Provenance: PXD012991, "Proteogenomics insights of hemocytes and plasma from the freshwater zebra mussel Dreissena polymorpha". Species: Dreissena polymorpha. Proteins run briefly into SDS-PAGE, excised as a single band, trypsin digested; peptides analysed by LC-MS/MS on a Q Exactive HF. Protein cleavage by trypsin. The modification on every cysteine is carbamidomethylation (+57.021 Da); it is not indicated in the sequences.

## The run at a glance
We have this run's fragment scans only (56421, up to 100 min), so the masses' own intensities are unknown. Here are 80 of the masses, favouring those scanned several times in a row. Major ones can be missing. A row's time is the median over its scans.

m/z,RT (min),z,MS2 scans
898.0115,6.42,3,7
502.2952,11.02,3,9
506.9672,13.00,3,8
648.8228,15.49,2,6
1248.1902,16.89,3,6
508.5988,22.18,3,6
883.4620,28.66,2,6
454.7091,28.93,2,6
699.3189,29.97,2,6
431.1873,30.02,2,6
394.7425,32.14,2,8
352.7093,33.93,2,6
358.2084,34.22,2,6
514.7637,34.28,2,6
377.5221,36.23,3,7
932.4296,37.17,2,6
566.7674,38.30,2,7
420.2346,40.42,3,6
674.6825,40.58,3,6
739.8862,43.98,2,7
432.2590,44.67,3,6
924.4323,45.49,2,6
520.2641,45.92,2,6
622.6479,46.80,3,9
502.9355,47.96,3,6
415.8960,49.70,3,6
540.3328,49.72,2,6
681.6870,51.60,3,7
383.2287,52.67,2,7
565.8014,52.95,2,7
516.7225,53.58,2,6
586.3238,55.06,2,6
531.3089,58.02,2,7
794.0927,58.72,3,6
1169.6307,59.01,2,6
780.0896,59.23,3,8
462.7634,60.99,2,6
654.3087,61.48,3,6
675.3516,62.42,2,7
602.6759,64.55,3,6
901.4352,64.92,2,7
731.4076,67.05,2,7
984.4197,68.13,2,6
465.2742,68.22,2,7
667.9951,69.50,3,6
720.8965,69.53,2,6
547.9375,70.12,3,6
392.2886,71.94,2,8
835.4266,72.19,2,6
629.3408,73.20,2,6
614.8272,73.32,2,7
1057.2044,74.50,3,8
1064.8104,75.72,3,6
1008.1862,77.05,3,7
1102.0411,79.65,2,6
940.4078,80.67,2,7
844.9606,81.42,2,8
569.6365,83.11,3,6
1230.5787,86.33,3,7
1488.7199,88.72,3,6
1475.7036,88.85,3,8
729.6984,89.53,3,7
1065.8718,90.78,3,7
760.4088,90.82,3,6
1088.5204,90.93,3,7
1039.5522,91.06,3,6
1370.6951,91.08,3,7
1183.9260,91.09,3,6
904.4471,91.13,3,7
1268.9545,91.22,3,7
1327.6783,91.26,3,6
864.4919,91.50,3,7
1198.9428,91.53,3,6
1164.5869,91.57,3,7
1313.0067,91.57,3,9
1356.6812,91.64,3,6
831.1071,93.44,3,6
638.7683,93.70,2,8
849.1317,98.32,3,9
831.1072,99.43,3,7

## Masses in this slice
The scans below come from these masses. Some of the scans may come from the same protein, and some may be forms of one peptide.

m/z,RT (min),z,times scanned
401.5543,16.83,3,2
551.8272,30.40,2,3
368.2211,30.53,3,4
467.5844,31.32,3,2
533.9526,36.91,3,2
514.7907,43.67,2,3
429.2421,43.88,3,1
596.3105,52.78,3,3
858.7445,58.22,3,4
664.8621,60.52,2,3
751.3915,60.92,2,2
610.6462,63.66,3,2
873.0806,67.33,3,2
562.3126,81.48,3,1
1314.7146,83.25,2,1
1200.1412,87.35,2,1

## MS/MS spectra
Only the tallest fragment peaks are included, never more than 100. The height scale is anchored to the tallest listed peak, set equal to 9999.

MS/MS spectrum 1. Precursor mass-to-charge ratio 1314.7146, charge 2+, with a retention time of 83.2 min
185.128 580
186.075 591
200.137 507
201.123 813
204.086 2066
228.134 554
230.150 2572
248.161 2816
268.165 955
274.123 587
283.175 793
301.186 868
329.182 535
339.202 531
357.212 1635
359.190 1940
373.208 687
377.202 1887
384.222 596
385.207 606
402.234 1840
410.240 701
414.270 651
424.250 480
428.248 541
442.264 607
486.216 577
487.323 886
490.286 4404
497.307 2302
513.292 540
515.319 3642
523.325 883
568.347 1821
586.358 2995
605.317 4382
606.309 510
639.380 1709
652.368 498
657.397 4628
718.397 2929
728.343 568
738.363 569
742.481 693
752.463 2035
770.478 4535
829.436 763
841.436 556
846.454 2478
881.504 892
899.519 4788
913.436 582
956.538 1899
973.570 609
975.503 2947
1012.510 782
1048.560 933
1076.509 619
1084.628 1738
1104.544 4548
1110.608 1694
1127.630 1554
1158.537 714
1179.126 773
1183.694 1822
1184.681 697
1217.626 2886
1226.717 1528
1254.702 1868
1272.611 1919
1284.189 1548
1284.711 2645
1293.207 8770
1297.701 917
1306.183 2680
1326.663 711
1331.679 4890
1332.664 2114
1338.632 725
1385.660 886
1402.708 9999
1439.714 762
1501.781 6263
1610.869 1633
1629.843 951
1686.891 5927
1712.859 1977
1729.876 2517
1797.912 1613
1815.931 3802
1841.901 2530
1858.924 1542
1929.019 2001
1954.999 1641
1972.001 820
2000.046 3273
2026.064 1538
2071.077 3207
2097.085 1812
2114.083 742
Peak annotations:
m/z 248.161: y2 +TK
m/z 377.202: y3 +E
m/z 490.286: y4 +L
m/z 605.317: y5 +D
m/z 718.397: y6 +L
m/z 846.454: y7 +Q
m/z 975.503: y8 +E
m/z 1104.544: y9 +E
m/z 1217.626: y10 +L
m/z 1331.679: y11 +N
m/z 1402.708: y12 +A
m/z 1501.781: y13 +V
m/z 1729.876: y15 +GK(carb)
m/z 1858.924: y16 +E
m/z 1972.001: y17 +L
m/z 2114.083: y19 +AA
m/z 230.150: b2 +TK
m/z 301.186: b3 +A
m/z 402.234: b4 +T
m/z 515.319: b5 +I
m/z 586.358: b6 +A
m/z 657.397: b7 +A
m/z 770.478: b8 +L
m/z 899.519: b9 +E
m/z 956.538: b10 +G
m/z 1127.630: b11 +K(carb)
m/z 1226.717: b12 +V
m/z 359.190: y3-H2O
m/z 829.436: y7-NH3
m/z 1385.660: y12-NH3
m/z 1712.859: y15-NH3
m/z 1841.901: y16-NH3
m/z 1954.999: y17-NH3
m/z 2026.064: y18-NH3
m/z 2097.085: y19-NH3
m/z 1048.560: y19-H2O++
m/z 283.175: b3-H2O
m/z 384.222: b4-H2O
m/z 385.207: b4-NH3
m/z 497.307: b5-H2O
m/z 568.347: b6-H2O
m/z 639.380: b7-H2O
m/z 752.463: b8-H2O
m/z 881.504: b9-H2O
m/z 1110.608: b11-NH3
m/z 487.323: a5
m/z 742.481: a8
m/z 1306.183: parent-NH3++
m/z 185.128: internal IA
m/z 228.134: internal NL
m/z 357.212: internal ATIA
m/z 414.270: internal KATI
m/z 486.216: internal NLEE
Candidates, best first:
1. TKATIAALEGK(carb)VANLEEQLDLETK, 0.90
Source protein: Myosin motor domain-containing protein (DPMN_026642, A0A9D4RDQ0)

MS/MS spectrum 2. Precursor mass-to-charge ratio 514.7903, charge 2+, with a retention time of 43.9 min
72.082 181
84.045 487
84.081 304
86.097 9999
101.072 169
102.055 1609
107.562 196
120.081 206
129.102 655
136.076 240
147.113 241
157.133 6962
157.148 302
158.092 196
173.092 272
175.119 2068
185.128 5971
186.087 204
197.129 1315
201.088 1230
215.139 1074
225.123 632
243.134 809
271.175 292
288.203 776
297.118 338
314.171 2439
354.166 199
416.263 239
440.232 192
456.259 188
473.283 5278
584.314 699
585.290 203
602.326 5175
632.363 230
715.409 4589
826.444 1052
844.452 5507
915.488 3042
Peak annotations:
m/z 175.119: y1 +R
m/z 288.203: y2 +L
m/z 416.263: y3 +Q
m/z 473.283: y4 +G
m/z 602.326: y5 +E
m/z 715.409: y6 +L
m/z 844.452: y7 +E
m/z 915.488: y8 +A
m/z 185.128: b2 +LA
m/z 314.171: b3 +E
m/z 158.092: y1-NH3
m/z 271.175: y2-NH3
m/z 456.259: y4-NH3
m/z 584.314: y5-H2O
m/z 826.444: y7-H2O
m/z 157.133: a2
m/z 173.092: internal AE-CO
m/z 186.087: internal GQ
m/z 201.088: internal AE
m/z 215.139: internal EL-CO
m/z 225.123: internal EL-H2O
m/z 243.134: internal EL
m/z 84.045: imm. E-H2O
m/z 86.097: imm. L/I
m/z 101.072: imm. Q
m/z 102.055: imm. E
Candidates, best first:
1. LAELEGQLR, 0.99
Source protein: Myosin motor domain-containing protein (DPMN_026642, A0A9D4RDQ0)

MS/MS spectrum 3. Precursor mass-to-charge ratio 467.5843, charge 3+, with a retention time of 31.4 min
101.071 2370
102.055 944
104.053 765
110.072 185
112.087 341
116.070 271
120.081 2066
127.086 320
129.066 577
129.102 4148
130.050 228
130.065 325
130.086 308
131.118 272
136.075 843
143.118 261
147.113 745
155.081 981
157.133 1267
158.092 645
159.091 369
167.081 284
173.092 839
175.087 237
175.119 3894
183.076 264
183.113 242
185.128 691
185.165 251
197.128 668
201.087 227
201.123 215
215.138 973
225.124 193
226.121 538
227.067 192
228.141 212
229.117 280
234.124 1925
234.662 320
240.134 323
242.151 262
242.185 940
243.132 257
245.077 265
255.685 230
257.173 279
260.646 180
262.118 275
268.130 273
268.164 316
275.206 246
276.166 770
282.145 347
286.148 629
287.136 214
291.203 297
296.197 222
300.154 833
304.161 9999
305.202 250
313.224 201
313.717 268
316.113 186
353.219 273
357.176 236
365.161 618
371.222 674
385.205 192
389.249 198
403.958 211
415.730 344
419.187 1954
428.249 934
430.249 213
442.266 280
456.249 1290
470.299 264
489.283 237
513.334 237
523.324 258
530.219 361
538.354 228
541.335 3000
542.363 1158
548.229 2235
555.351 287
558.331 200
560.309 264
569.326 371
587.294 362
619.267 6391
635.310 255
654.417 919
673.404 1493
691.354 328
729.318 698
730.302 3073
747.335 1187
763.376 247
Peak annotations:
m/z 175.119: y1 +R
m/z 304.161: y2 +E
m/z 419.187: y3 +D
m/z 548.229: y4 +E
m/z 619.267: y5 +A
m/z 242.185: b2 +LK
m/z 470.299: b4 +EV
m/z 541.335: b5 +A
m/z 654.417: b6 +L
m/z 158.092: y1-NH3
m/z 286.148: y2-H2O
m/z 287.136: y2-NH3
m/z 530.219: y4-H2O
m/z 729.318: y6-H2O
m/z 730.302: y6-NH3
m/z 365.161: y6-H2O++
m/z 353.219: b3-H2O
m/z 523.324: b5-H2O
m/z 157.133: internal AL-CO
m/z 173.092: internal AE-CO
m/z 183.076: internal AE-H2O
m/z 185.128: internal AL
m/z 201.087: internal AE
m/z 201.123: internal EV-CO
m/z 227.067: internal ED-H2O
m/z 229.117: internal EV
m/z 242.151: internal LQ
m/z 245.077: internal ED
m/z 282.145: internal EVA-H2O
m/z 300.154: internal EVA
m/z 316.113: internal AED
m/z 428.249: internal KEVA
m/z 101.071: imm. Q
m/z 102.055: imm. E
m/z 112.087: imm. R-NH3
Candidates, best first:
1. LKEVALQAEDER, 0.99
Source protein: Myosin motor domain-containing protein (DPMN_026642, A0A9D4RDQ0)

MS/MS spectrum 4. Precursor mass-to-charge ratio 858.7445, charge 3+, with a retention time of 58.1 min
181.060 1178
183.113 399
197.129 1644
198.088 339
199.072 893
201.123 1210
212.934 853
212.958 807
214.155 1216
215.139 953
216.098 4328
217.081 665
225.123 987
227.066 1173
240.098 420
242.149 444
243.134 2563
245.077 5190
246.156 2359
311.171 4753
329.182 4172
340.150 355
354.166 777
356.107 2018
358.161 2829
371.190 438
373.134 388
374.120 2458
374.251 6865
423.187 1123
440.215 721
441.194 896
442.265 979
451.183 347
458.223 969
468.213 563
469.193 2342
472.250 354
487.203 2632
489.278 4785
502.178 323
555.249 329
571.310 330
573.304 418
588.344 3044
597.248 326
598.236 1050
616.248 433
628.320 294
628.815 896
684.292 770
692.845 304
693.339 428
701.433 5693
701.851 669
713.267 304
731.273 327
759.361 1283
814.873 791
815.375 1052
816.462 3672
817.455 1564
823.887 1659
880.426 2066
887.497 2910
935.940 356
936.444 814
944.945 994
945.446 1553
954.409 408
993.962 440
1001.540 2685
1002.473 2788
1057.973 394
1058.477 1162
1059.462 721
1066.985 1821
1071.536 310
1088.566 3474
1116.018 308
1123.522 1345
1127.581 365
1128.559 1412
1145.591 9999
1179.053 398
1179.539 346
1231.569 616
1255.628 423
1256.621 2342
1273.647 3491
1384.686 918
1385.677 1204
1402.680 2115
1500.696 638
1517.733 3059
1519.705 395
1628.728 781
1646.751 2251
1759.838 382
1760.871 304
Peak annotations:
m/z 246.156: y2 +AR
m/z 374.251: y3 +K
m/z 489.278: y4 +D
m/z 588.344: y5 +V
m/z 701.433: y6 +L
m/z 816.462: y7 +D
m/z 887.497: y8 +A
m/z 1001.540: y9 +N
m/z 1088.566: y10 +S
m/z 1145.591: y11 +G
m/z 573.304: y11++
m/z 1273.647: y12 +Q
m/z 1402.680: y13 +E
m/z 701.851: y13++
m/z 1517.733: y14 +D
m/z 759.361: y14++
m/z 1646.751: y15 +E
m/z 823.887: y15++
m/z 1759.838: y16 +L
m/z 880.426: y16++
m/z 944.945: y17++ +E
m/z 1002.473: y18++ +D
m/z 1066.985: y19++ +E
m/z 1123.522: y20++ +L
m/z 201.123: b2 +IS
m/z 329.182: b3 +Q
m/z 442.265: b4 +L
m/z 571.310: b5 +E
m/z 815.375: b7 +DE
m/z 472.250: y4-NH3
m/z 1071.536: y10-NH3
m/z 1127.581: y11-H2O
m/z 1128.559: y11-NH3
m/z 1255.628: y12-H2O
m/z 1256.621: y12-NH3
m/z 628.320: y12-H2O++
m/z 628.815: y12-NH3++
m/z 1384.686: y13-H2O
m/z 1385.677: y13-NH3
m/z 692.845: y13-H2O++
m/z 693.339: y13-NH3++
m/z 1500.696: y14-NH3
m/z 1628.728: y15-H2O
m/z 814.873: y15-H2O++
m/z 935.940: y17-H2O++
m/z 936.444: y17-NH3++
m/z 993.962: y18-NH3++
m/z 1057.973: y19-H2O++
m/z 1058.477: y19-NH3++
m/z 1179.053: y21-NH3++
m/z 183.113: b2-H2O
m/z 311.171: b3-H2O
m/z 198.088: internal SQ-H2O
m/z 214.155: internal QL-CO
m/z 215.139: internal LE-CO
m/z 216.098: internal SQ
m/z 217.081: internal ED-CO
m/z 225.123: internal LE-H2O
m/z 227.066: internal ED-H2O
m/z 242.149: internal QL
m/z 243.134: internal LE
m/z 245.077: internal ED
m/z 340.150: internal LED-H2O
m/z 356.107: internal EDE-H2O
m/z 358.161: internal LED
m/z 371.190: internal QLE
m/z 373.134: internal DEQ
m/z 374.120: internal EDE
m/z 458.223: internal SQLE
m/z 487.203: internal LEDE
m/z 502.178: internal EDEQ
m/z 945.446: y17++ iso1
Candidates, best first:
1. ISQLEDELEDEQGSNADLVDKAR, 0.99
Source protein: Myosin motor domain-containing protein (DPMN_026642, A0A9D4RDQ0)

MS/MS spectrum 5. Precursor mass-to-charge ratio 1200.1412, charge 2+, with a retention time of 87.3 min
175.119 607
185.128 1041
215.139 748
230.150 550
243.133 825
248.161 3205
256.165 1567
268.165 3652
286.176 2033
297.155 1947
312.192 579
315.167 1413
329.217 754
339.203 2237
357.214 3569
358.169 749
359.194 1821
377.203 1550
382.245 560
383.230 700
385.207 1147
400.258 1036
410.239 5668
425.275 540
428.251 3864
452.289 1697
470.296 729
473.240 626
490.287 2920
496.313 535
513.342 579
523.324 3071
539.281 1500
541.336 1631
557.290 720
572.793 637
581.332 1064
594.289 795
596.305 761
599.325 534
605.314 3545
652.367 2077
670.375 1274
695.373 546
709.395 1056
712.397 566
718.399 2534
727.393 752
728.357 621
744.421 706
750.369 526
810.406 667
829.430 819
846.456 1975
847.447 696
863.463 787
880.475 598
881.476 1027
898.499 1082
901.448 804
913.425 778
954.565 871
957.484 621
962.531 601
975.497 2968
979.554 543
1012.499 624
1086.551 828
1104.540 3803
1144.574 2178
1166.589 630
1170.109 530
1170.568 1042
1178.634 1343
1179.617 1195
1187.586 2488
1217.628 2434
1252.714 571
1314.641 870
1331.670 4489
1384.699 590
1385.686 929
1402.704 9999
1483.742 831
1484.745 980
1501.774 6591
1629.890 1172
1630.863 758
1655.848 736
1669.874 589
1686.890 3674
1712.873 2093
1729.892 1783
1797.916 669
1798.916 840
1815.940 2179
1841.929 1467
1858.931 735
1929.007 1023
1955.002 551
Relative to scan 1, this peptide measures about 229.15 Da lighter. Shared peaks include scan 1's y8, y9, y10, y11, y12, y13, y15 and y16. Moved by the same mass: that scan's b5 to 286.176 (b3 here), b6 to 357.214 (b4 here), b7 to 428.251 (b5 here), b8 to 541.336 (b6 here), b9 to 670.375 (b7 here).
Peak annotations:
m/z 248.161: y2 +TK
m/z 377.203: y3 +E
m/z 490.287: y4 +L
m/z 605.314: y5 +D
m/z 718.399: y6 +L
m/z 846.456: y7 +Q
m/z 975.497: y8 +E
m/z 1104.540: y9 +E
m/z 1217.628: y10 +L
m/z 1331.670: y11 +N
m/z 1402.704: y12 +A
m/z 1501.774: y13 +V
m/z 1729.892: y15 +GK(carb)
m/z 1858.931: y16 +E
m/z 286.176: b3 +ATI
m/z 357.214: b4 +A
m/z 428.251: b5 +A
m/z 541.336: b6 +L
m/z 670.375: b7 +E
m/z 727.393: b8 +G
m/z 898.499: b9 +K(carb)
m/z 230.150: y2-H2O
m/z 359.194: y3-H2O
m/z 829.430: y7-NH3
m/z 957.484: y8-H2O
m/z 1314.641: y11-NH3
m/z 1384.699: y12-H2O
m/z 1385.686: y12-NH3
m/z 1484.745: y13-NH3
m/z 1655.848: y14-NH3
m/z 1712.873: y15-NH3
m/z 1955.002: y17-NH3
m/z 268.165: b3-H2O
m/z 339.203: b4-H2O
m/z 410.239: b5-H2O
m/z 523.324: b6-H2O
m/z 652.367: b7-H2O
m/z 709.395: b8-H2O
m/z 881.476: b9-NH3
m/z 979.554: b10-H2O
m/z 329.217: a4
m/z 400.258: a5
m/z 513.342: a6
m/z 185.128: internal IA
m/z 215.139: internal TI
m/z 243.133: internal LE
m/z 256.165: internal IAA
m/z 358.169: internal EGK(carb)
m/z 385.207: internal AALE
Candidates, best first:
1. ATIAALEGK(carb)VANLEEQLDLETK, 0.90
Source protein: Myosin motor domain-containing protein (DPMN_026642, A0A9D4RDQ0)

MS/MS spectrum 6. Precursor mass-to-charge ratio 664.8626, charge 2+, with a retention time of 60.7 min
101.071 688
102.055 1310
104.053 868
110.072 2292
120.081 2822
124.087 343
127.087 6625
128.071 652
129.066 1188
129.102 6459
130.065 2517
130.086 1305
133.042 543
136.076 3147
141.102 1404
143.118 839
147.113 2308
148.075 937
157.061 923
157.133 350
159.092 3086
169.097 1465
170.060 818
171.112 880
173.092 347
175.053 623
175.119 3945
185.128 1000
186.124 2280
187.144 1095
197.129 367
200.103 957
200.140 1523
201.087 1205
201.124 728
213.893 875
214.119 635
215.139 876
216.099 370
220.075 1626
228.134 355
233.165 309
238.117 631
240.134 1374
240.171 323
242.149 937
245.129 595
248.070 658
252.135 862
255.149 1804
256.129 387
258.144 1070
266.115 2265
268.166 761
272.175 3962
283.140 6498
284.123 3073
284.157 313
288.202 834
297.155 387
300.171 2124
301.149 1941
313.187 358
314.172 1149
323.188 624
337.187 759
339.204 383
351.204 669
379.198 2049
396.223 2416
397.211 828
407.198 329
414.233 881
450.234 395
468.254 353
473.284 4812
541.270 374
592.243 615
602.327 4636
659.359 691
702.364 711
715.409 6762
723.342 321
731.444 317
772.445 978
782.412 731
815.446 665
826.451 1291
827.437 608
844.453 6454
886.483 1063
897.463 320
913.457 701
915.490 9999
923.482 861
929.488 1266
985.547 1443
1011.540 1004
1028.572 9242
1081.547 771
Compared with scan 2, this peptide measures about 300.14 Da heavier. The peaks in common include that scan's y1, y2, y4, y5, y6, y7 and y8.
Peak annotations:
m/z 175.119: y1 +R
m/z 288.202: y2 +L
m/z 473.284: y4 +GQ
m/z 602.327: y5 +E
m/z 715.409: y6 +L
m/z 844.453: y7 +E
m/z 915.490: y8 +A
m/z 1028.572: y9 +L
m/z 301.149: b2 +EK(carb)
m/z 414.233: b3 +L
m/z 913.457: b8
m/z 826.451: y7-H2O
m/z 1011.540: y9-NH3
m/z 283.140: b2-H2O
m/z 284.123: b2-NH3
m/z 396.223: b3-H2O
m/z 397.211: b3-NH3
m/z 102.055: a1
m/z 157.133: internal LA-CO
m/z 173.092: internal AE-CO
m/z 185.128: internal LA
m/z 201.087: internal AE
m/z 242.149: internal QL
m/z 314.172: internal LAE
m/z 101.071: imm. Q
Candidates, best first:
1. EK(carb)LAELEGQLR, 0.85
2. (carb)-EKLAELEGQLR, 0.05
Source protein: Myosin motor domain-containing protein (DPMN_026642, A0A9D4RDQ0)

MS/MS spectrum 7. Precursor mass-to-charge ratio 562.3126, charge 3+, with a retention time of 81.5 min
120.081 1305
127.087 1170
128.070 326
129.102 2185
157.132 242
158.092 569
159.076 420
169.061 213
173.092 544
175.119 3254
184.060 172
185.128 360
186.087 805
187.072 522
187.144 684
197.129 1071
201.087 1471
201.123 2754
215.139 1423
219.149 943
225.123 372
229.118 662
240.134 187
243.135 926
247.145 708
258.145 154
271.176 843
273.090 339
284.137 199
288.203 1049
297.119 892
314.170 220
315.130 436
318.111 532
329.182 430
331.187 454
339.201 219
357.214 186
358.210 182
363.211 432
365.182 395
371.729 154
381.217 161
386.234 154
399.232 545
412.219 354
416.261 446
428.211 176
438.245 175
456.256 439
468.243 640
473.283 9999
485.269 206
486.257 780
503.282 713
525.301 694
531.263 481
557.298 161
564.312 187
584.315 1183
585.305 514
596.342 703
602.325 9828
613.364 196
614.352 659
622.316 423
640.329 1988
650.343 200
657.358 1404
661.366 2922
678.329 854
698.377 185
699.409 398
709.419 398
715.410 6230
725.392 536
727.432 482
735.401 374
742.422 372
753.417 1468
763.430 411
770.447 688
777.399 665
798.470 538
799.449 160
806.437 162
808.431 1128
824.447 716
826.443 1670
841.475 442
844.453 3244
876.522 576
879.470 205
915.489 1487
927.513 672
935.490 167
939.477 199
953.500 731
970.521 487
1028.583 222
Against scan 6, the neutral mass is about 356.21 Da heavier. Recurring here: scan 6's y1, y2, y4, y5, y6, y7, y8 and y9. Shifted by that mass: that scan's b2 to 657.358 (b5 here), b3 to 770.447 (b6 here).
Peak annotations:
m/z 175.119: y1 +R
m/z 288.203: y2 +L
m/z 416.261: y3 +Q
m/z 473.283: y4 +G
m/z 602.325: y5 +E
m/z 715.410: y6 +L
m/z 358.210: y6++
m/z 844.453: y7 +E
m/z 915.489: y8 +A
m/z 1028.583: y9 +L
m/z 229.118: b2 +DL
m/z 357.214: b3 +K
m/z 486.257: b4 +E
m/z 657.358: b5 +K(carb)
m/z 329.182: b5++
m/z 770.447: b6 +L
m/z 841.475: b7 +A
m/z 970.521: b8 +E
m/z 158.092: y1-NH3
m/z 271.176: y2-NH3
m/z 399.232: y3-NH3
m/z 456.256: y4-NH3
m/z 584.315: y5-H2O
m/z 698.377: y6-NH3
m/z 826.443: y7-H2O
m/z 339.201: b3-H2O
m/z 468.243: b4-H2O
m/z 640.329: b5-NH3
m/z 753.417: b6-NH3
m/z 824.447: b7-NH3
m/z 953.500: b8-NH3
m/z 201.123: a2
m/z 157.132: internal LA-CO
m/z 159.076: internal EG-CO
m/z 169.061: internal EG-H2O
m/z 173.092: internal AE-CO
m/z 185.128: internal LA
m/z 186.087: internal GQ
m/z 187.072: internal EG
m/z 201.087: internal AE
m/z 215.139: internal EL-CO
m/z 225.123: internal EL-H2O
m/z 240.134: internal KE-H2O
m/z 243.135: internal EL
m/z 258.145: internal KE
m/z 297.119: internal EGQ-H2O
m/z 314.170: internal LAE
m/z 315.130: internal EGQ
m/z 428.211: internal LEGQ
m/z 485.269: internal EK(carb)LA
Candidates, best first:
1. DLKEK(carb)LAELEGQLR, 0.90
Source protein: Myosin motor domain-containing protein (DPMN_026642, A0A9D4RDQ0)

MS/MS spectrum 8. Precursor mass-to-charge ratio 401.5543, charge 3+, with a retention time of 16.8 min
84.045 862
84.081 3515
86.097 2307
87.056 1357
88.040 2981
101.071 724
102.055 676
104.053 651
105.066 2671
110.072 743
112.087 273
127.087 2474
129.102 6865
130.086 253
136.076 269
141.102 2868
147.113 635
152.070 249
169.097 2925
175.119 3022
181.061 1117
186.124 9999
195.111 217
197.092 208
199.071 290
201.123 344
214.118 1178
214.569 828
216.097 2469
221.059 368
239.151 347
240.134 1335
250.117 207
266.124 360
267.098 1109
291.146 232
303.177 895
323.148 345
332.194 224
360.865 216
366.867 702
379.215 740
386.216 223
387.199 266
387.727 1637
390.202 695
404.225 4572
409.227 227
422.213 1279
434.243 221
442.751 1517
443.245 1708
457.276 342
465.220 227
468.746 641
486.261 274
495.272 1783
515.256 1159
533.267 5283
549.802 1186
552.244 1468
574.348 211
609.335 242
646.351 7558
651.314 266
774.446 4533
Peak annotations:
m/z 175.119: y1 +R
m/z 303.177: y2 +Q
m/z 404.225: y3 +T
m/z 533.267: y4 +E
m/z 646.351: y5 +L
m/z 774.446: y6 +K
m/z 387.727: y6++
m/z 495.272: y8++ +SQ
m/z 214.118: b2 +NV
m/z 386.216: y3-H2O
m/z 387.199: y3-NH3
m/z 515.256: y4-H2O
m/z 379.215: y6-NH3++
m/z 442.751: y7-H2O++
m/z 443.245: y7-NH3++
m/z 486.261: y8-H2O++
m/z 197.092: b2-NH3
m/z 87.056: a1
m/z 186.124: a2
m/z 216.097: internal SQ
m/z 457.276: internal SQKL
m/z 84.045: imm. E-H2O
m/z 84.081: imm. K-NH3
m/z 86.097: imm. L/I
m/z 101.071: imm. Q
m/z 102.055: imm. E
m/z 112.087: imm. R-NH3
Candidates, best first:
1. NVSQKLETQR, 0.99
Source protein: Myosin motor domain-containing protein (DPMN_026642, A0A9D4RDQ0)

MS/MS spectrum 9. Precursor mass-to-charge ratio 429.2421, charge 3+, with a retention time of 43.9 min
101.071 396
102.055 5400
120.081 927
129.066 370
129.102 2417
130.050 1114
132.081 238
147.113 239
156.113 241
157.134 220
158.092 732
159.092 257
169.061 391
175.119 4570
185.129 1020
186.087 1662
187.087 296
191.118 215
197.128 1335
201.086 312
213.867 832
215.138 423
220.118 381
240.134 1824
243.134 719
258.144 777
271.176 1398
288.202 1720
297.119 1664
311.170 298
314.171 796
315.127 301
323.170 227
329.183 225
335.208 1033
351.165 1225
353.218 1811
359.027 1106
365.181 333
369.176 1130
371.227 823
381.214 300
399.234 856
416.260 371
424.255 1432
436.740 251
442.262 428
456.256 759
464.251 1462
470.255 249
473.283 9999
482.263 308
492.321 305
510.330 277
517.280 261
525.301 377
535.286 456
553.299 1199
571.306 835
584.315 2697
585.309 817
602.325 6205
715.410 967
Against scan 6, this peptide measures about 43.01 Da lighter. Shared peaks include scan 6's y1, y2, y4, y5 and y6. Shifted by that mass: scan 6's b2 to 258.144, b3 to 371.227.
Peak annotations:
m/z 175.119: y1 +R
m/z 288.202: y2 +L
m/z 416.260: y3 +Q
m/z 473.283: y4 +G
m/z 602.325: y5 +E
m/z 715.410: y6 +L
m/z 258.144: b2 +EK
m/z 371.227: b3 +L
m/z 442.262: b4 +A
m/z 571.306: b5 +E
m/z 158.092: y1-NH3
m/z 271.176: y2-NH3
m/z 399.234: y3-NH3
m/z 456.256: y4-NH3
m/z 584.315: y5-H2O
m/z 240.134: b2-H2O
m/z 353.218: b3-H2O
m/z 424.255: b4-H2O
m/z 553.299: b5-H2O
m/z 102.055: a1
m/z 157.134: internal LA-CO
m/z 185.129: internal LA
m/z 186.087: internal GQ
m/z 201.086: internal AE
m/z 215.138: internal EL-CO
m/z 243.134: internal EL
m/z 297.119: internal EGQ-H2O
m/z 314.171: internal LAE
m/z 315.127: internal EGQ
m/z 101.071: imm. Q
Candidates, best first:
1. EKLAELEGQLR, 0.99
Source protein: Myosin motor domain-containing protein (DPMN_026642, A0A9D4RDQ0)

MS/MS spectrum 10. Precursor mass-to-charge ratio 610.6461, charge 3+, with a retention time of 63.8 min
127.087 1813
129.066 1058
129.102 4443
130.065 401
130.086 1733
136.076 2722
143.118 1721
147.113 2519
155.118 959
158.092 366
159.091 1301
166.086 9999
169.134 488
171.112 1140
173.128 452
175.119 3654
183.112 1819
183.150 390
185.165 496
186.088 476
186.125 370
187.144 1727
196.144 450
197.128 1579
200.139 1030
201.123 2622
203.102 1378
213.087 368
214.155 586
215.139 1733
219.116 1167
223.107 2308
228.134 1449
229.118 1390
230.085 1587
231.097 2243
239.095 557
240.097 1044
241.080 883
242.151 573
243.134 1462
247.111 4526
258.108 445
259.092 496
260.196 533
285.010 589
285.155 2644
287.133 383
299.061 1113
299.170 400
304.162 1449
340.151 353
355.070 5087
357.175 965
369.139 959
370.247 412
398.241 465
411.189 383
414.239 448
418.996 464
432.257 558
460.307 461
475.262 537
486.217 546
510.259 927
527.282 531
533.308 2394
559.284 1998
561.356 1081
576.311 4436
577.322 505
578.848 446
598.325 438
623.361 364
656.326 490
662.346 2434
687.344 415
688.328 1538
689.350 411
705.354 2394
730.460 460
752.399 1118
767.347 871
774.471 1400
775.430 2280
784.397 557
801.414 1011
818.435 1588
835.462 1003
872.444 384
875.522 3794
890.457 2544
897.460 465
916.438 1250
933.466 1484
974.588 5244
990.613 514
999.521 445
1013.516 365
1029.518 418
Peak annotations:
m/z 175.119: y1 +R
m/z 304.162: y2 +E
m/z 475.262: y3 +K(carb)
m/z 576.311: y4 +T
m/z 705.354: y5 +E
m/z 818.435: y6 +L
m/z 933.466: y7 +D
m/z 171.112: b2 +VA
m/z 285.155: b3 +N
m/z 398.241: b4 +L
m/z 527.282: b5 +E
m/z 656.326: b6 +E
m/z 897.460: b8 +QL
m/z 158.092: y1-NH3
m/z 287.133: y2-NH3
m/z 559.284: y4-NH3
m/z 687.344: y5-H2O
m/z 688.328: y5-NH3
m/z 801.414: y6-NH3
m/z 916.438: y7-NH3
m/z 1029.518: y8-NH3
m/z 510.259: b5-NH3
m/z 143.118: a2
m/z 370.247: a4
m/z 299.170: internal ANL
m/z 357.175: internal NLE
m/z 486.217: internal NLEE
Candidates, best first:
1. VANLEEQLDLETK(carb)ER, 0.90
Source protein: Myosin motor domain-containing protein (DPMN_026642, A0A9D4RDQ0)

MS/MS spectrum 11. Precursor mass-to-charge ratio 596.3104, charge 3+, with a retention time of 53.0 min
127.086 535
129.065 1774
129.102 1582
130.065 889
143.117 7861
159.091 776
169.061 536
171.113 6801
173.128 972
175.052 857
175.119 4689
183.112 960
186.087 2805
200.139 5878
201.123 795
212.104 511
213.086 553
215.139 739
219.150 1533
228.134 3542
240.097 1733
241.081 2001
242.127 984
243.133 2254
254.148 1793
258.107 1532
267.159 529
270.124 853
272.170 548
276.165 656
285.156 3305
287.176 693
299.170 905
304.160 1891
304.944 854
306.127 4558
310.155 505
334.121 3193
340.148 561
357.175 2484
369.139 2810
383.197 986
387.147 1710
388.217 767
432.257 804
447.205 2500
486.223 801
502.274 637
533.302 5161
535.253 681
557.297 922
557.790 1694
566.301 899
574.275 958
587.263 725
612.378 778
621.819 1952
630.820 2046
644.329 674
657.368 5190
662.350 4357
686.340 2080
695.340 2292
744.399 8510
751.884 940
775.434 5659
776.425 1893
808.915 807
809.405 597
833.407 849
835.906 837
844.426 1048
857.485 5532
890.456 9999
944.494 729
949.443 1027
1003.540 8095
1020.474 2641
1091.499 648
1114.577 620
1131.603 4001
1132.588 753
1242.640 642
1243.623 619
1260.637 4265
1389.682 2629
Relative to scan 10, this peptide measures about 43.01 Da lighter. Shared peaks include scan 10's b2, b3, y1 and y2. Moved by the same mass: that scan's y3 to 432.257, y4 to 533.302, y5 to 662.350, y6 to 775.434, y7 to 890.456.
Peak annotations:
m/z 175.119: y1 +R
m/z 304.160: y2 +E
m/z 432.257: y3 +K
m/z 533.302: y4 +T
m/z 267.159: y4++
m/z 662.350: y5 +E
m/z 775.434: y6 +L
m/z 388.217: y6++
m/z 890.456: y7 +D
m/z 1003.540: y8 +L
m/z 502.274: y8++
m/z 1131.603: y9 +Q
m/z 566.301: y9++
m/z 1260.637: y10 +E
m/z 630.820: y10++
m/z 1389.682: y11 +E
m/z 695.340: y11++
m/z 751.884: y12++ +L
m/z 808.915: y13++ +N
m/z 844.426: y14++ +A
m/z 171.113: b2 +VA
m/z 285.156: b3 +N
m/z 644.329: y5-H2O
m/z 1114.577: y9-NH3
m/z 557.297: y9-H2O++
m/z 557.790: y9-NH3++
m/z 1242.640: y10-H2O
m/z 1243.623: y10-NH3
m/z 621.819: y10-H2O++
m/z 686.340: y11-H2O++
m/z 835.906: y14-NH3++
m/z 143.117: a2
m/z 186.087: internal AN
m/z 200.139: internal NL-CO
m/z 215.139: internal LE-CO
m/z 228.134: internal NL
m/z 240.097: internal EQ-H2O
m/z 243.133: internal LE
m/z 258.107: internal EQ
m/z 299.170: internal ANL
m/z 357.175: internal NLE
Candidates, best first:
1. VANLEEQLDLETKER, 0.99
Source protein: Myosin motor domain-containing protein (DPMN_026642, A0A9D4RDQ0)

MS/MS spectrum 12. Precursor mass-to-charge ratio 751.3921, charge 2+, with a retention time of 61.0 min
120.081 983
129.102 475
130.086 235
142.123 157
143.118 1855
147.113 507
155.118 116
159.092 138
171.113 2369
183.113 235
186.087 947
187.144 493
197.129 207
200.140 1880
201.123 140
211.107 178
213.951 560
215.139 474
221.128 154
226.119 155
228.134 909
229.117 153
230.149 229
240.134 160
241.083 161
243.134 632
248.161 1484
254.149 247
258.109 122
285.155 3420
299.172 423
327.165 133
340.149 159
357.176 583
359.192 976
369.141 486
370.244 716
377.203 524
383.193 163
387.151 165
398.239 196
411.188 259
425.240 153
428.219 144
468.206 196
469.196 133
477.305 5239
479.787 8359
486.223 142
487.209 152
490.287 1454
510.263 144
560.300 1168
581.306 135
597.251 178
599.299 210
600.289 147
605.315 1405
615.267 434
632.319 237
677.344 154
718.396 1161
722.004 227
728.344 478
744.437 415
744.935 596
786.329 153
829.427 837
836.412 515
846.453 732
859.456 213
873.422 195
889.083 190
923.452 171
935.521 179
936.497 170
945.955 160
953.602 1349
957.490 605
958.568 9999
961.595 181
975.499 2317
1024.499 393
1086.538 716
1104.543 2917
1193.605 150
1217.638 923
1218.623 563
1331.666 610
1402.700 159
Against scan 11, the neutral mass is about 285.14 Da lighter. Shared peaks include scan 11's b2 and b3. Shifted by that mass: scan 11's y3 to 147.113 (y1 here), y4 to 248.161 (y2 here), y5 to 377.203 (y3 here), y6 to 490.287 (y4 here), y7 to 605.315 (y5 here).
Peak annotations:
m/z 147.113: y1 +K
m/z 248.161: y2 +T
m/z 377.203: y3 +E
m/z 490.287: y4 +L
m/z 605.315: y5 +D
m/z 718.396: y6 +L
m/z 846.453: y7 +Q
m/z 975.499: y8 +E
m/z 1104.543: y9 +E
m/z 1331.666: y11 +NL
m/z 1402.700: y12 +A
m/z 171.113: b2 +VA
m/z 285.155: b3 +N
m/z 398.239: b4 +L
m/z 129.102: y1-H2O
m/z 130.086: y1-NH3
m/z 230.149: y2-H2O
m/z 359.192: y3-H2O
m/z 829.427: y7-NH3
m/z 957.490: y8-H2O
m/z 1086.538: y9-H2O
m/z 143.118: a2
m/z 370.244: a4
m/z 299.172: internal ANL
m/z 357.176: internal NLE
m/z 369.141: internal EEQ-H2O
m/z 387.151: internal EEQ
m/z 486.223: internal NLEE
Candidates, best first:
1. VANLEEQLDLETK, 0.99
Source protein: Myosin motor domain-containing protein (DPMN_026642, A0A9D4RDQ0)
Likely interfering peptide: LTFDTSFEPQTSK, charge 2, m/z 750.87; its peaks: b2 215.139, y5 560.300, y7 836.412, y8 923.452, y9 1024.499

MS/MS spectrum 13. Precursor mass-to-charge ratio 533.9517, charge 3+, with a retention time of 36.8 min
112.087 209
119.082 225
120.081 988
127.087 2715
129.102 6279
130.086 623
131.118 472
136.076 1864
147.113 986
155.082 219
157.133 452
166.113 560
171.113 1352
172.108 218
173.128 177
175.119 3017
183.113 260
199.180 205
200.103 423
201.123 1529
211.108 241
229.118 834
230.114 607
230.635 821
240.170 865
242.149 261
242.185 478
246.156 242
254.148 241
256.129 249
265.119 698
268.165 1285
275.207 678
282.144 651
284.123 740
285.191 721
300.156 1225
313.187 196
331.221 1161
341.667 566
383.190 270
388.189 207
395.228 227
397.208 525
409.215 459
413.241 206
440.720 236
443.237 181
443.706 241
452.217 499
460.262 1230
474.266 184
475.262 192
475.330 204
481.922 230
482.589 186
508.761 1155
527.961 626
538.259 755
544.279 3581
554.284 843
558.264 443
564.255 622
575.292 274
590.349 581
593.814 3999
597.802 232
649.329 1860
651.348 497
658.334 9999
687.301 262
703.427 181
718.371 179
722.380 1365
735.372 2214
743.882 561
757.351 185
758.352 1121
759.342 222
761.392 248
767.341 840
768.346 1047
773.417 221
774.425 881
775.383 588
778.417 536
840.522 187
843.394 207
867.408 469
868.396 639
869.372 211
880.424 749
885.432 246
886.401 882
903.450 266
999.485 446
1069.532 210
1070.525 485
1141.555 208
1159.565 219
Peak annotations:
m/z 175.119: y1 +R
m/z 331.221: y2 +R
m/z 166.113: y2++
m/z 460.262: y3 +E
m/z 230.635: y3++
m/z 575.292: y4 +D
m/z 388.189: y6++ +AE
m/z 452.217: y7++ +Q
m/z 508.761: y8++ +L
m/z 544.279: y9++ +A
m/z 593.814: y10++ +V
m/z 658.334: y11++ +E
m/z 743.882: y12++ +K(carb)
m/z 285.191: b2 +LK(carb)
m/z 413.241: b7++
m/z 443.237: y3-NH3
m/z 558.264: y4-NH3
m/z 687.301: y5-NH3
m/z 757.351: y6-H2O
m/z 758.352: y6-NH3
m/z 886.401: y7-NH3
m/z 443.706: y7-NH3++
m/z 999.485: y8-NH3
m/z 1069.532: y9-H2O
m/z 1070.525: y9-NH3
m/z 649.329: y11-H2O++
m/z 735.372: y12-NH3++
m/z 268.165: b2-NH3
m/z 397.208: b3-NH3
m/z 171.113: internal VA
m/z 172.108: internal QA-CO
m/z 200.103: internal QA
m/z 201.123: internal EV-CO
m/z 211.108: internal EV-H2O
m/z 229.118: internal EV
m/z 242.149: internal LQ
m/z 282.144: internal EVA-H2O
m/z 300.156: internal EVA
m/z 313.187: internal ALQ
m/z 112.087: imm. R-NH3
Candidates, best first:
1. LK(carb)EVALQAEDERR, 0.85
Source protein: Myosin motor domain-containing protein (DPMN_026642, A0A9D4RDQ0)

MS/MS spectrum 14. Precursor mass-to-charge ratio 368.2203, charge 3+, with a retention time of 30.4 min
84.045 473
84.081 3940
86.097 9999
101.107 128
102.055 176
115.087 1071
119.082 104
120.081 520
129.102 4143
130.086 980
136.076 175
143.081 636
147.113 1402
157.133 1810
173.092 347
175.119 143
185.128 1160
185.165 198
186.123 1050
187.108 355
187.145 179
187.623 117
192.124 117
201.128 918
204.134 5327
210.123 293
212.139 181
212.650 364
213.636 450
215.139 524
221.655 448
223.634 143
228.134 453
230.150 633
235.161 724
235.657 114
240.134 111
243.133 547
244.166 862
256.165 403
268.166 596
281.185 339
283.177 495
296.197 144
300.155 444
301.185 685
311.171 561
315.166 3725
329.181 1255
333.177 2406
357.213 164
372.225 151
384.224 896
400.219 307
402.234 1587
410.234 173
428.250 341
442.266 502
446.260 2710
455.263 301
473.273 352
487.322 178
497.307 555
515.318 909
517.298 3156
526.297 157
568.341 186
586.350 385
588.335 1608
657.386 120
Compared with scan 1, this peptide measures about 1525.78 Da lighter. The peaks in common include that scan's b2, b3, b4, b5, b6 and b7.
Peak annotations:
m/z 147.113: y1 +K
m/z 204.134: y2 +G
m/z 333.177: y3 +E
m/z 446.260: y4 +L
m/z 223.634: y4++
m/z 517.298: y5 +A
m/z 588.335: y6 +A
m/z 230.150: b2 +TK
m/z 301.185: b3 +A
m/z 402.234: b4 +T
m/z 515.318: b5 +I
m/z 586.350: b6 +A
m/z 657.386: b7 +A
m/z 129.102: y1-H2O
m/z 130.086: y1-NH3
m/z 186.123: y2-H2O
m/z 187.108: y2-NH3
m/z 315.166: y3-H2O
m/z 428.250: y4-H2O
m/z 212.139: b2-H2O
m/z 283.177: b3-H2O
m/z 384.224: b4-H2O
m/z 497.307: b5-H2O
m/z 568.341: b6-H2O
m/z 487.322: a5
m/z 115.087: internal AA-CO
m/z 143.081: internal AA
m/z 157.133: internal IA-CO
m/z 173.092: internal AT
m/z 185.128: internal IA
m/z 187.145: internal TI-CO
m/z 215.139: internal TI
m/z 243.133: internal LE
m/z 256.165: internal IAA
m/z 300.155: internal LEG
m/z 357.213: internal ATIA
m/z 84.045: imm. E-H2O
m/z 84.081: imm. K-NH3
m/z 86.097: imm. L/I
m/z 101.107: imm. K
m/z 102.055: imm. E
Candidates, best first:
1. TKATIAALEGK, 0.99
Source protein: Myosin motor domain-containing protein (DPMN_026642, A0A9D4RDQ0)

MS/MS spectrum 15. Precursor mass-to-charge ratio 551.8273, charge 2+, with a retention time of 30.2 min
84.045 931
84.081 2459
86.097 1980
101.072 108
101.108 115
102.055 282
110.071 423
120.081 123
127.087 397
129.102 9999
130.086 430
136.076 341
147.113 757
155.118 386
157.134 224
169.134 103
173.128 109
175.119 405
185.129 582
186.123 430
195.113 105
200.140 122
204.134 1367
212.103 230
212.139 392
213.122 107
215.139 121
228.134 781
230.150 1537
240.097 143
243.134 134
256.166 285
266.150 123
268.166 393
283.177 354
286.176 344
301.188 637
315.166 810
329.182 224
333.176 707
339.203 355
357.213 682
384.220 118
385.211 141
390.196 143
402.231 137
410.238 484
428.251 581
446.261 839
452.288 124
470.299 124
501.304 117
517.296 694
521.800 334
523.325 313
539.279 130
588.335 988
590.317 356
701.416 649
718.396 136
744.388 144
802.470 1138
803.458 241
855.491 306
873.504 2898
The same neutral mass as scan 14, at another charge and at about the same time. Recurring here: scan 14's b3, b4, y1, y2, y3, y4, y5 and y6.
Peak annotations:
m/z 147.113: y1 +K
m/z 204.134: y2 +G
m/z 333.176: y3 +E
m/z 446.261: y4 +L
m/z 517.296: y5 +A
m/z 588.335: y6 +A
m/z 701.416: y7 +I
m/z 802.470: y8 +T
m/z 873.504: y9 +A
m/z 501.304: y10++ +K
m/z 230.150: b2 +TK
m/z 301.188: b3 +A
m/z 402.231: b4 +T
m/z 129.102: y1-H2O
m/z 130.086: y1-NH3
m/z 186.123: y2-H2O
m/z 315.166: y3-H2O
m/z 428.251: y4-H2O
m/z 855.491: y9-H2O
m/z 212.139: b2-H2O
m/z 213.122: b2-NH3
m/z 283.177: b3-H2O
m/z 384.220: b4-H2O
m/z 385.211: b4-NH3
m/z 157.134: internal IA-CO
m/z 185.129: internal IA
m/z 200.140: internal KA
m/z 215.139: internal TI
m/z 243.134: internal LE
m/z 256.166: internal IAA
m/z 268.166: internal ATI-H2O
m/z 286.176: internal ATI
m/z 357.213: internal ATIA
m/z 84.045: imm. E-H2O
m/z 84.081: imm. K-NH3
m/z 86.097: imm. L/I
m/z 101.108: imm. K
m/z 102.055: imm. E
Candidates, best first:
1. TKATIAALEGK, 0.99
Source protein: Myosin motor domain-containing protein (DPMN_026642, A0A9D4RDQ0)

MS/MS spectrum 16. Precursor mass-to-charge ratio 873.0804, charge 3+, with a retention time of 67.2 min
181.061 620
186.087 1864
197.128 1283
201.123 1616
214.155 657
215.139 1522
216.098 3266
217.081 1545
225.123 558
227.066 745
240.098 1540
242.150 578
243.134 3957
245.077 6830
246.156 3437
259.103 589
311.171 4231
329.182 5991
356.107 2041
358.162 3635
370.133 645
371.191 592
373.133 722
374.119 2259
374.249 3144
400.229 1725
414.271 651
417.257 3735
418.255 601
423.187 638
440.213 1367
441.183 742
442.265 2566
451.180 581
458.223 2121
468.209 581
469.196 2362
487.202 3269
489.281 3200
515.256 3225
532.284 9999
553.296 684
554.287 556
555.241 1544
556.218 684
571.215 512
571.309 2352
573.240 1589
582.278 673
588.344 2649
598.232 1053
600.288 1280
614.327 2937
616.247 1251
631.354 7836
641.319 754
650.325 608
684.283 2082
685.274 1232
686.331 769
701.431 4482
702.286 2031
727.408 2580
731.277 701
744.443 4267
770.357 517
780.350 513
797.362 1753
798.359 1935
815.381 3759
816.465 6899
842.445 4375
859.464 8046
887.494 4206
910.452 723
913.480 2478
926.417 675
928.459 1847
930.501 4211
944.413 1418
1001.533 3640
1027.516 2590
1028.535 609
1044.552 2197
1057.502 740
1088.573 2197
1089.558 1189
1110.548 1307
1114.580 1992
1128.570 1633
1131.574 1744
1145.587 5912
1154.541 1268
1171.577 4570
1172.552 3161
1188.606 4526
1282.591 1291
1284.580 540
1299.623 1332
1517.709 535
Relative to scan 4, this peptide measures about 43.01 Da heavier. Recurring here: that scan's b2, b3, b4, b5, b7 and y2. Moved by the same mass: scan 4's y3 to 417.257, y4 to 532.284, y5 to 631.354, y6 to 744.443, y7 to 859.464.
Peak annotations:
m/z 246.156: y2 +AR
m/z 417.257: y3 +K(carb)
m/z 532.284: y4 +D
m/z 631.354: y5 +V
m/z 744.443: y6 +L
m/z 859.464: y7 +D
m/z 930.501: y8 +A
m/z 1044.552: y9 +N
m/z 1131.574: y10 +S
m/z 1188.606: y11 +G
m/z 201.123: b2 +IS
m/z 329.182: b3 +Q
m/z 442.265: b4 +L
m/z 571.309: b5 +E
m/z 686.331: b6 +D
m/z 815.381: b7 +E
m/z 928.459: b8 +L
m/z 1057.502: b9 +E
m/z 400.229: y3-NH3
m/z 515.256: y4-NH3
m/z 614.327: y5-NH3
m/z 727.408: y6-NH3
m/z 842.445: y7-NH3
m/z 913.480: y8-NH3
m/z 1027.516: y9-NH3
m/z 1171.577: y11-NH3
m/z 1299.623: y12-NH3
m/z 650.325: y12-NH3++
m/z 311.171: b3-H2O
m/z 553.296: b5-H2O
m/z 554.287: b5-NH3
m/z 797.362: b7-H2O
m/z 798.359: b7-NH3
m/z 910.452: b8-H2O
m/z 414.271: a4
m/z 186.087: internal QG
m/z 214.155: internal QL-CO
m/z 215.139: internal LE-CO
m/z 216.098: internal SQ
m/z 217.081: internal ED-CO
m/z 225.123: internal LE-H2O
m/z 227.066: internal ED-H2O
m/z 242.150: internal QL
m/z 243.134: internal LE
m/z 245.077: internal ED
m/z 259.103: internal GSN
m/z 356.107: internal EDE-H2O
m/z 358.162: internal LED
m/z 371.191: internal QLE
m/z 373.133: internal DEQ
m/z 374.119: internal EDE
m/z 458.223: internal SQLE
m/z 487.202: internal LEDE
Candidates, best first:
1. ISQLEDELEDEQGSNADLVDK(carb)AR, 0.90
Source protein: Myosin motor domain-containing protein (DPMN_026642, A0A9D4RDQ0)

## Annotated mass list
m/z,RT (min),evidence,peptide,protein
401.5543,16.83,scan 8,NVSQKLETQR,Myosin motor domain-containing protein (A0A9D4RDQ0)
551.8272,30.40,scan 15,TKATIAALEGK,Myosin motor domain-containing protein (A0A9D4RDQ0)
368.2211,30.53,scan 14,TKATIAALEGK,Myosin motor domain-containing protein (A0A9D4RDQ0)
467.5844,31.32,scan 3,LKEVALQAEDER,Myosin motor domain-containing protein (A0A9D4RDQ0)
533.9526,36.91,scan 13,LK(carb)EVALQAEDERR,Myosin motor domain-containing protein (A0A9D4RDQ0)
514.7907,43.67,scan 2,LAELEGQLR,Myosin motor domain-containing protein (A0A9D4RDQ0)
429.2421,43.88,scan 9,EKLAELEGQLR,Myosin motor domain-containing protein (A0A9D4RDQ0)
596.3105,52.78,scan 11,VANLEEQLDLETKER,Myosin motor domain-containing protein (A0A9D4RDQ0)
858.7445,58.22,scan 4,ISQLEDELEDEQGSNADLVDKAR,Myosin motor domain-containing protein (A0A9D4RDQ0)
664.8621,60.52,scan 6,EK(carb)LAELEGQLR (site uncertain),Myosin motor domain-containing protein (A0A9D4RDQ0)
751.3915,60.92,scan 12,VANLEEQLDLETK,Myosin motor domain-containing protein (A0A9D4RDQ0)
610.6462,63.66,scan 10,VANLEEQLDLETK(carb)ER,Myosin motor domain-containing protein (A0A9D4RDQ0)
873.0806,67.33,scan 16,ISQLEDELEDEQGSNADLVDK(carb)AR,Myosin motor domain-containing protein (A0A9D4RDQ0)
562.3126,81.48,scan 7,DLKEK(carb)LAELEGQLR,Myosin motor domain-containing protein (A0A9D4RDQ0)
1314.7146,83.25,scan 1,TKATIAALEGK(carb)VANLEEQLDLETK,Myosin motor domain-containing protein (A0A9D4RDQ0)
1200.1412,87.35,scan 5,ATIAALEGK(carb)VANLEEQLDLETK,Myosin motor domain-containing protein (A0A9D4RDQ0)

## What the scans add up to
- Scans 1, 2, 3, 4, 5, 6, 7, 8, 9, 10, 11, 12, 13, 14, 15 and 16: 12 peptides of Myosin motor domain-containing protein (DPMN_026642, A0A9D4RDQ0). These scans cover residues 1631-1653, 1671-1680, 1689-1702, 1705-1730 and 1744-1756 of its 1856 residues.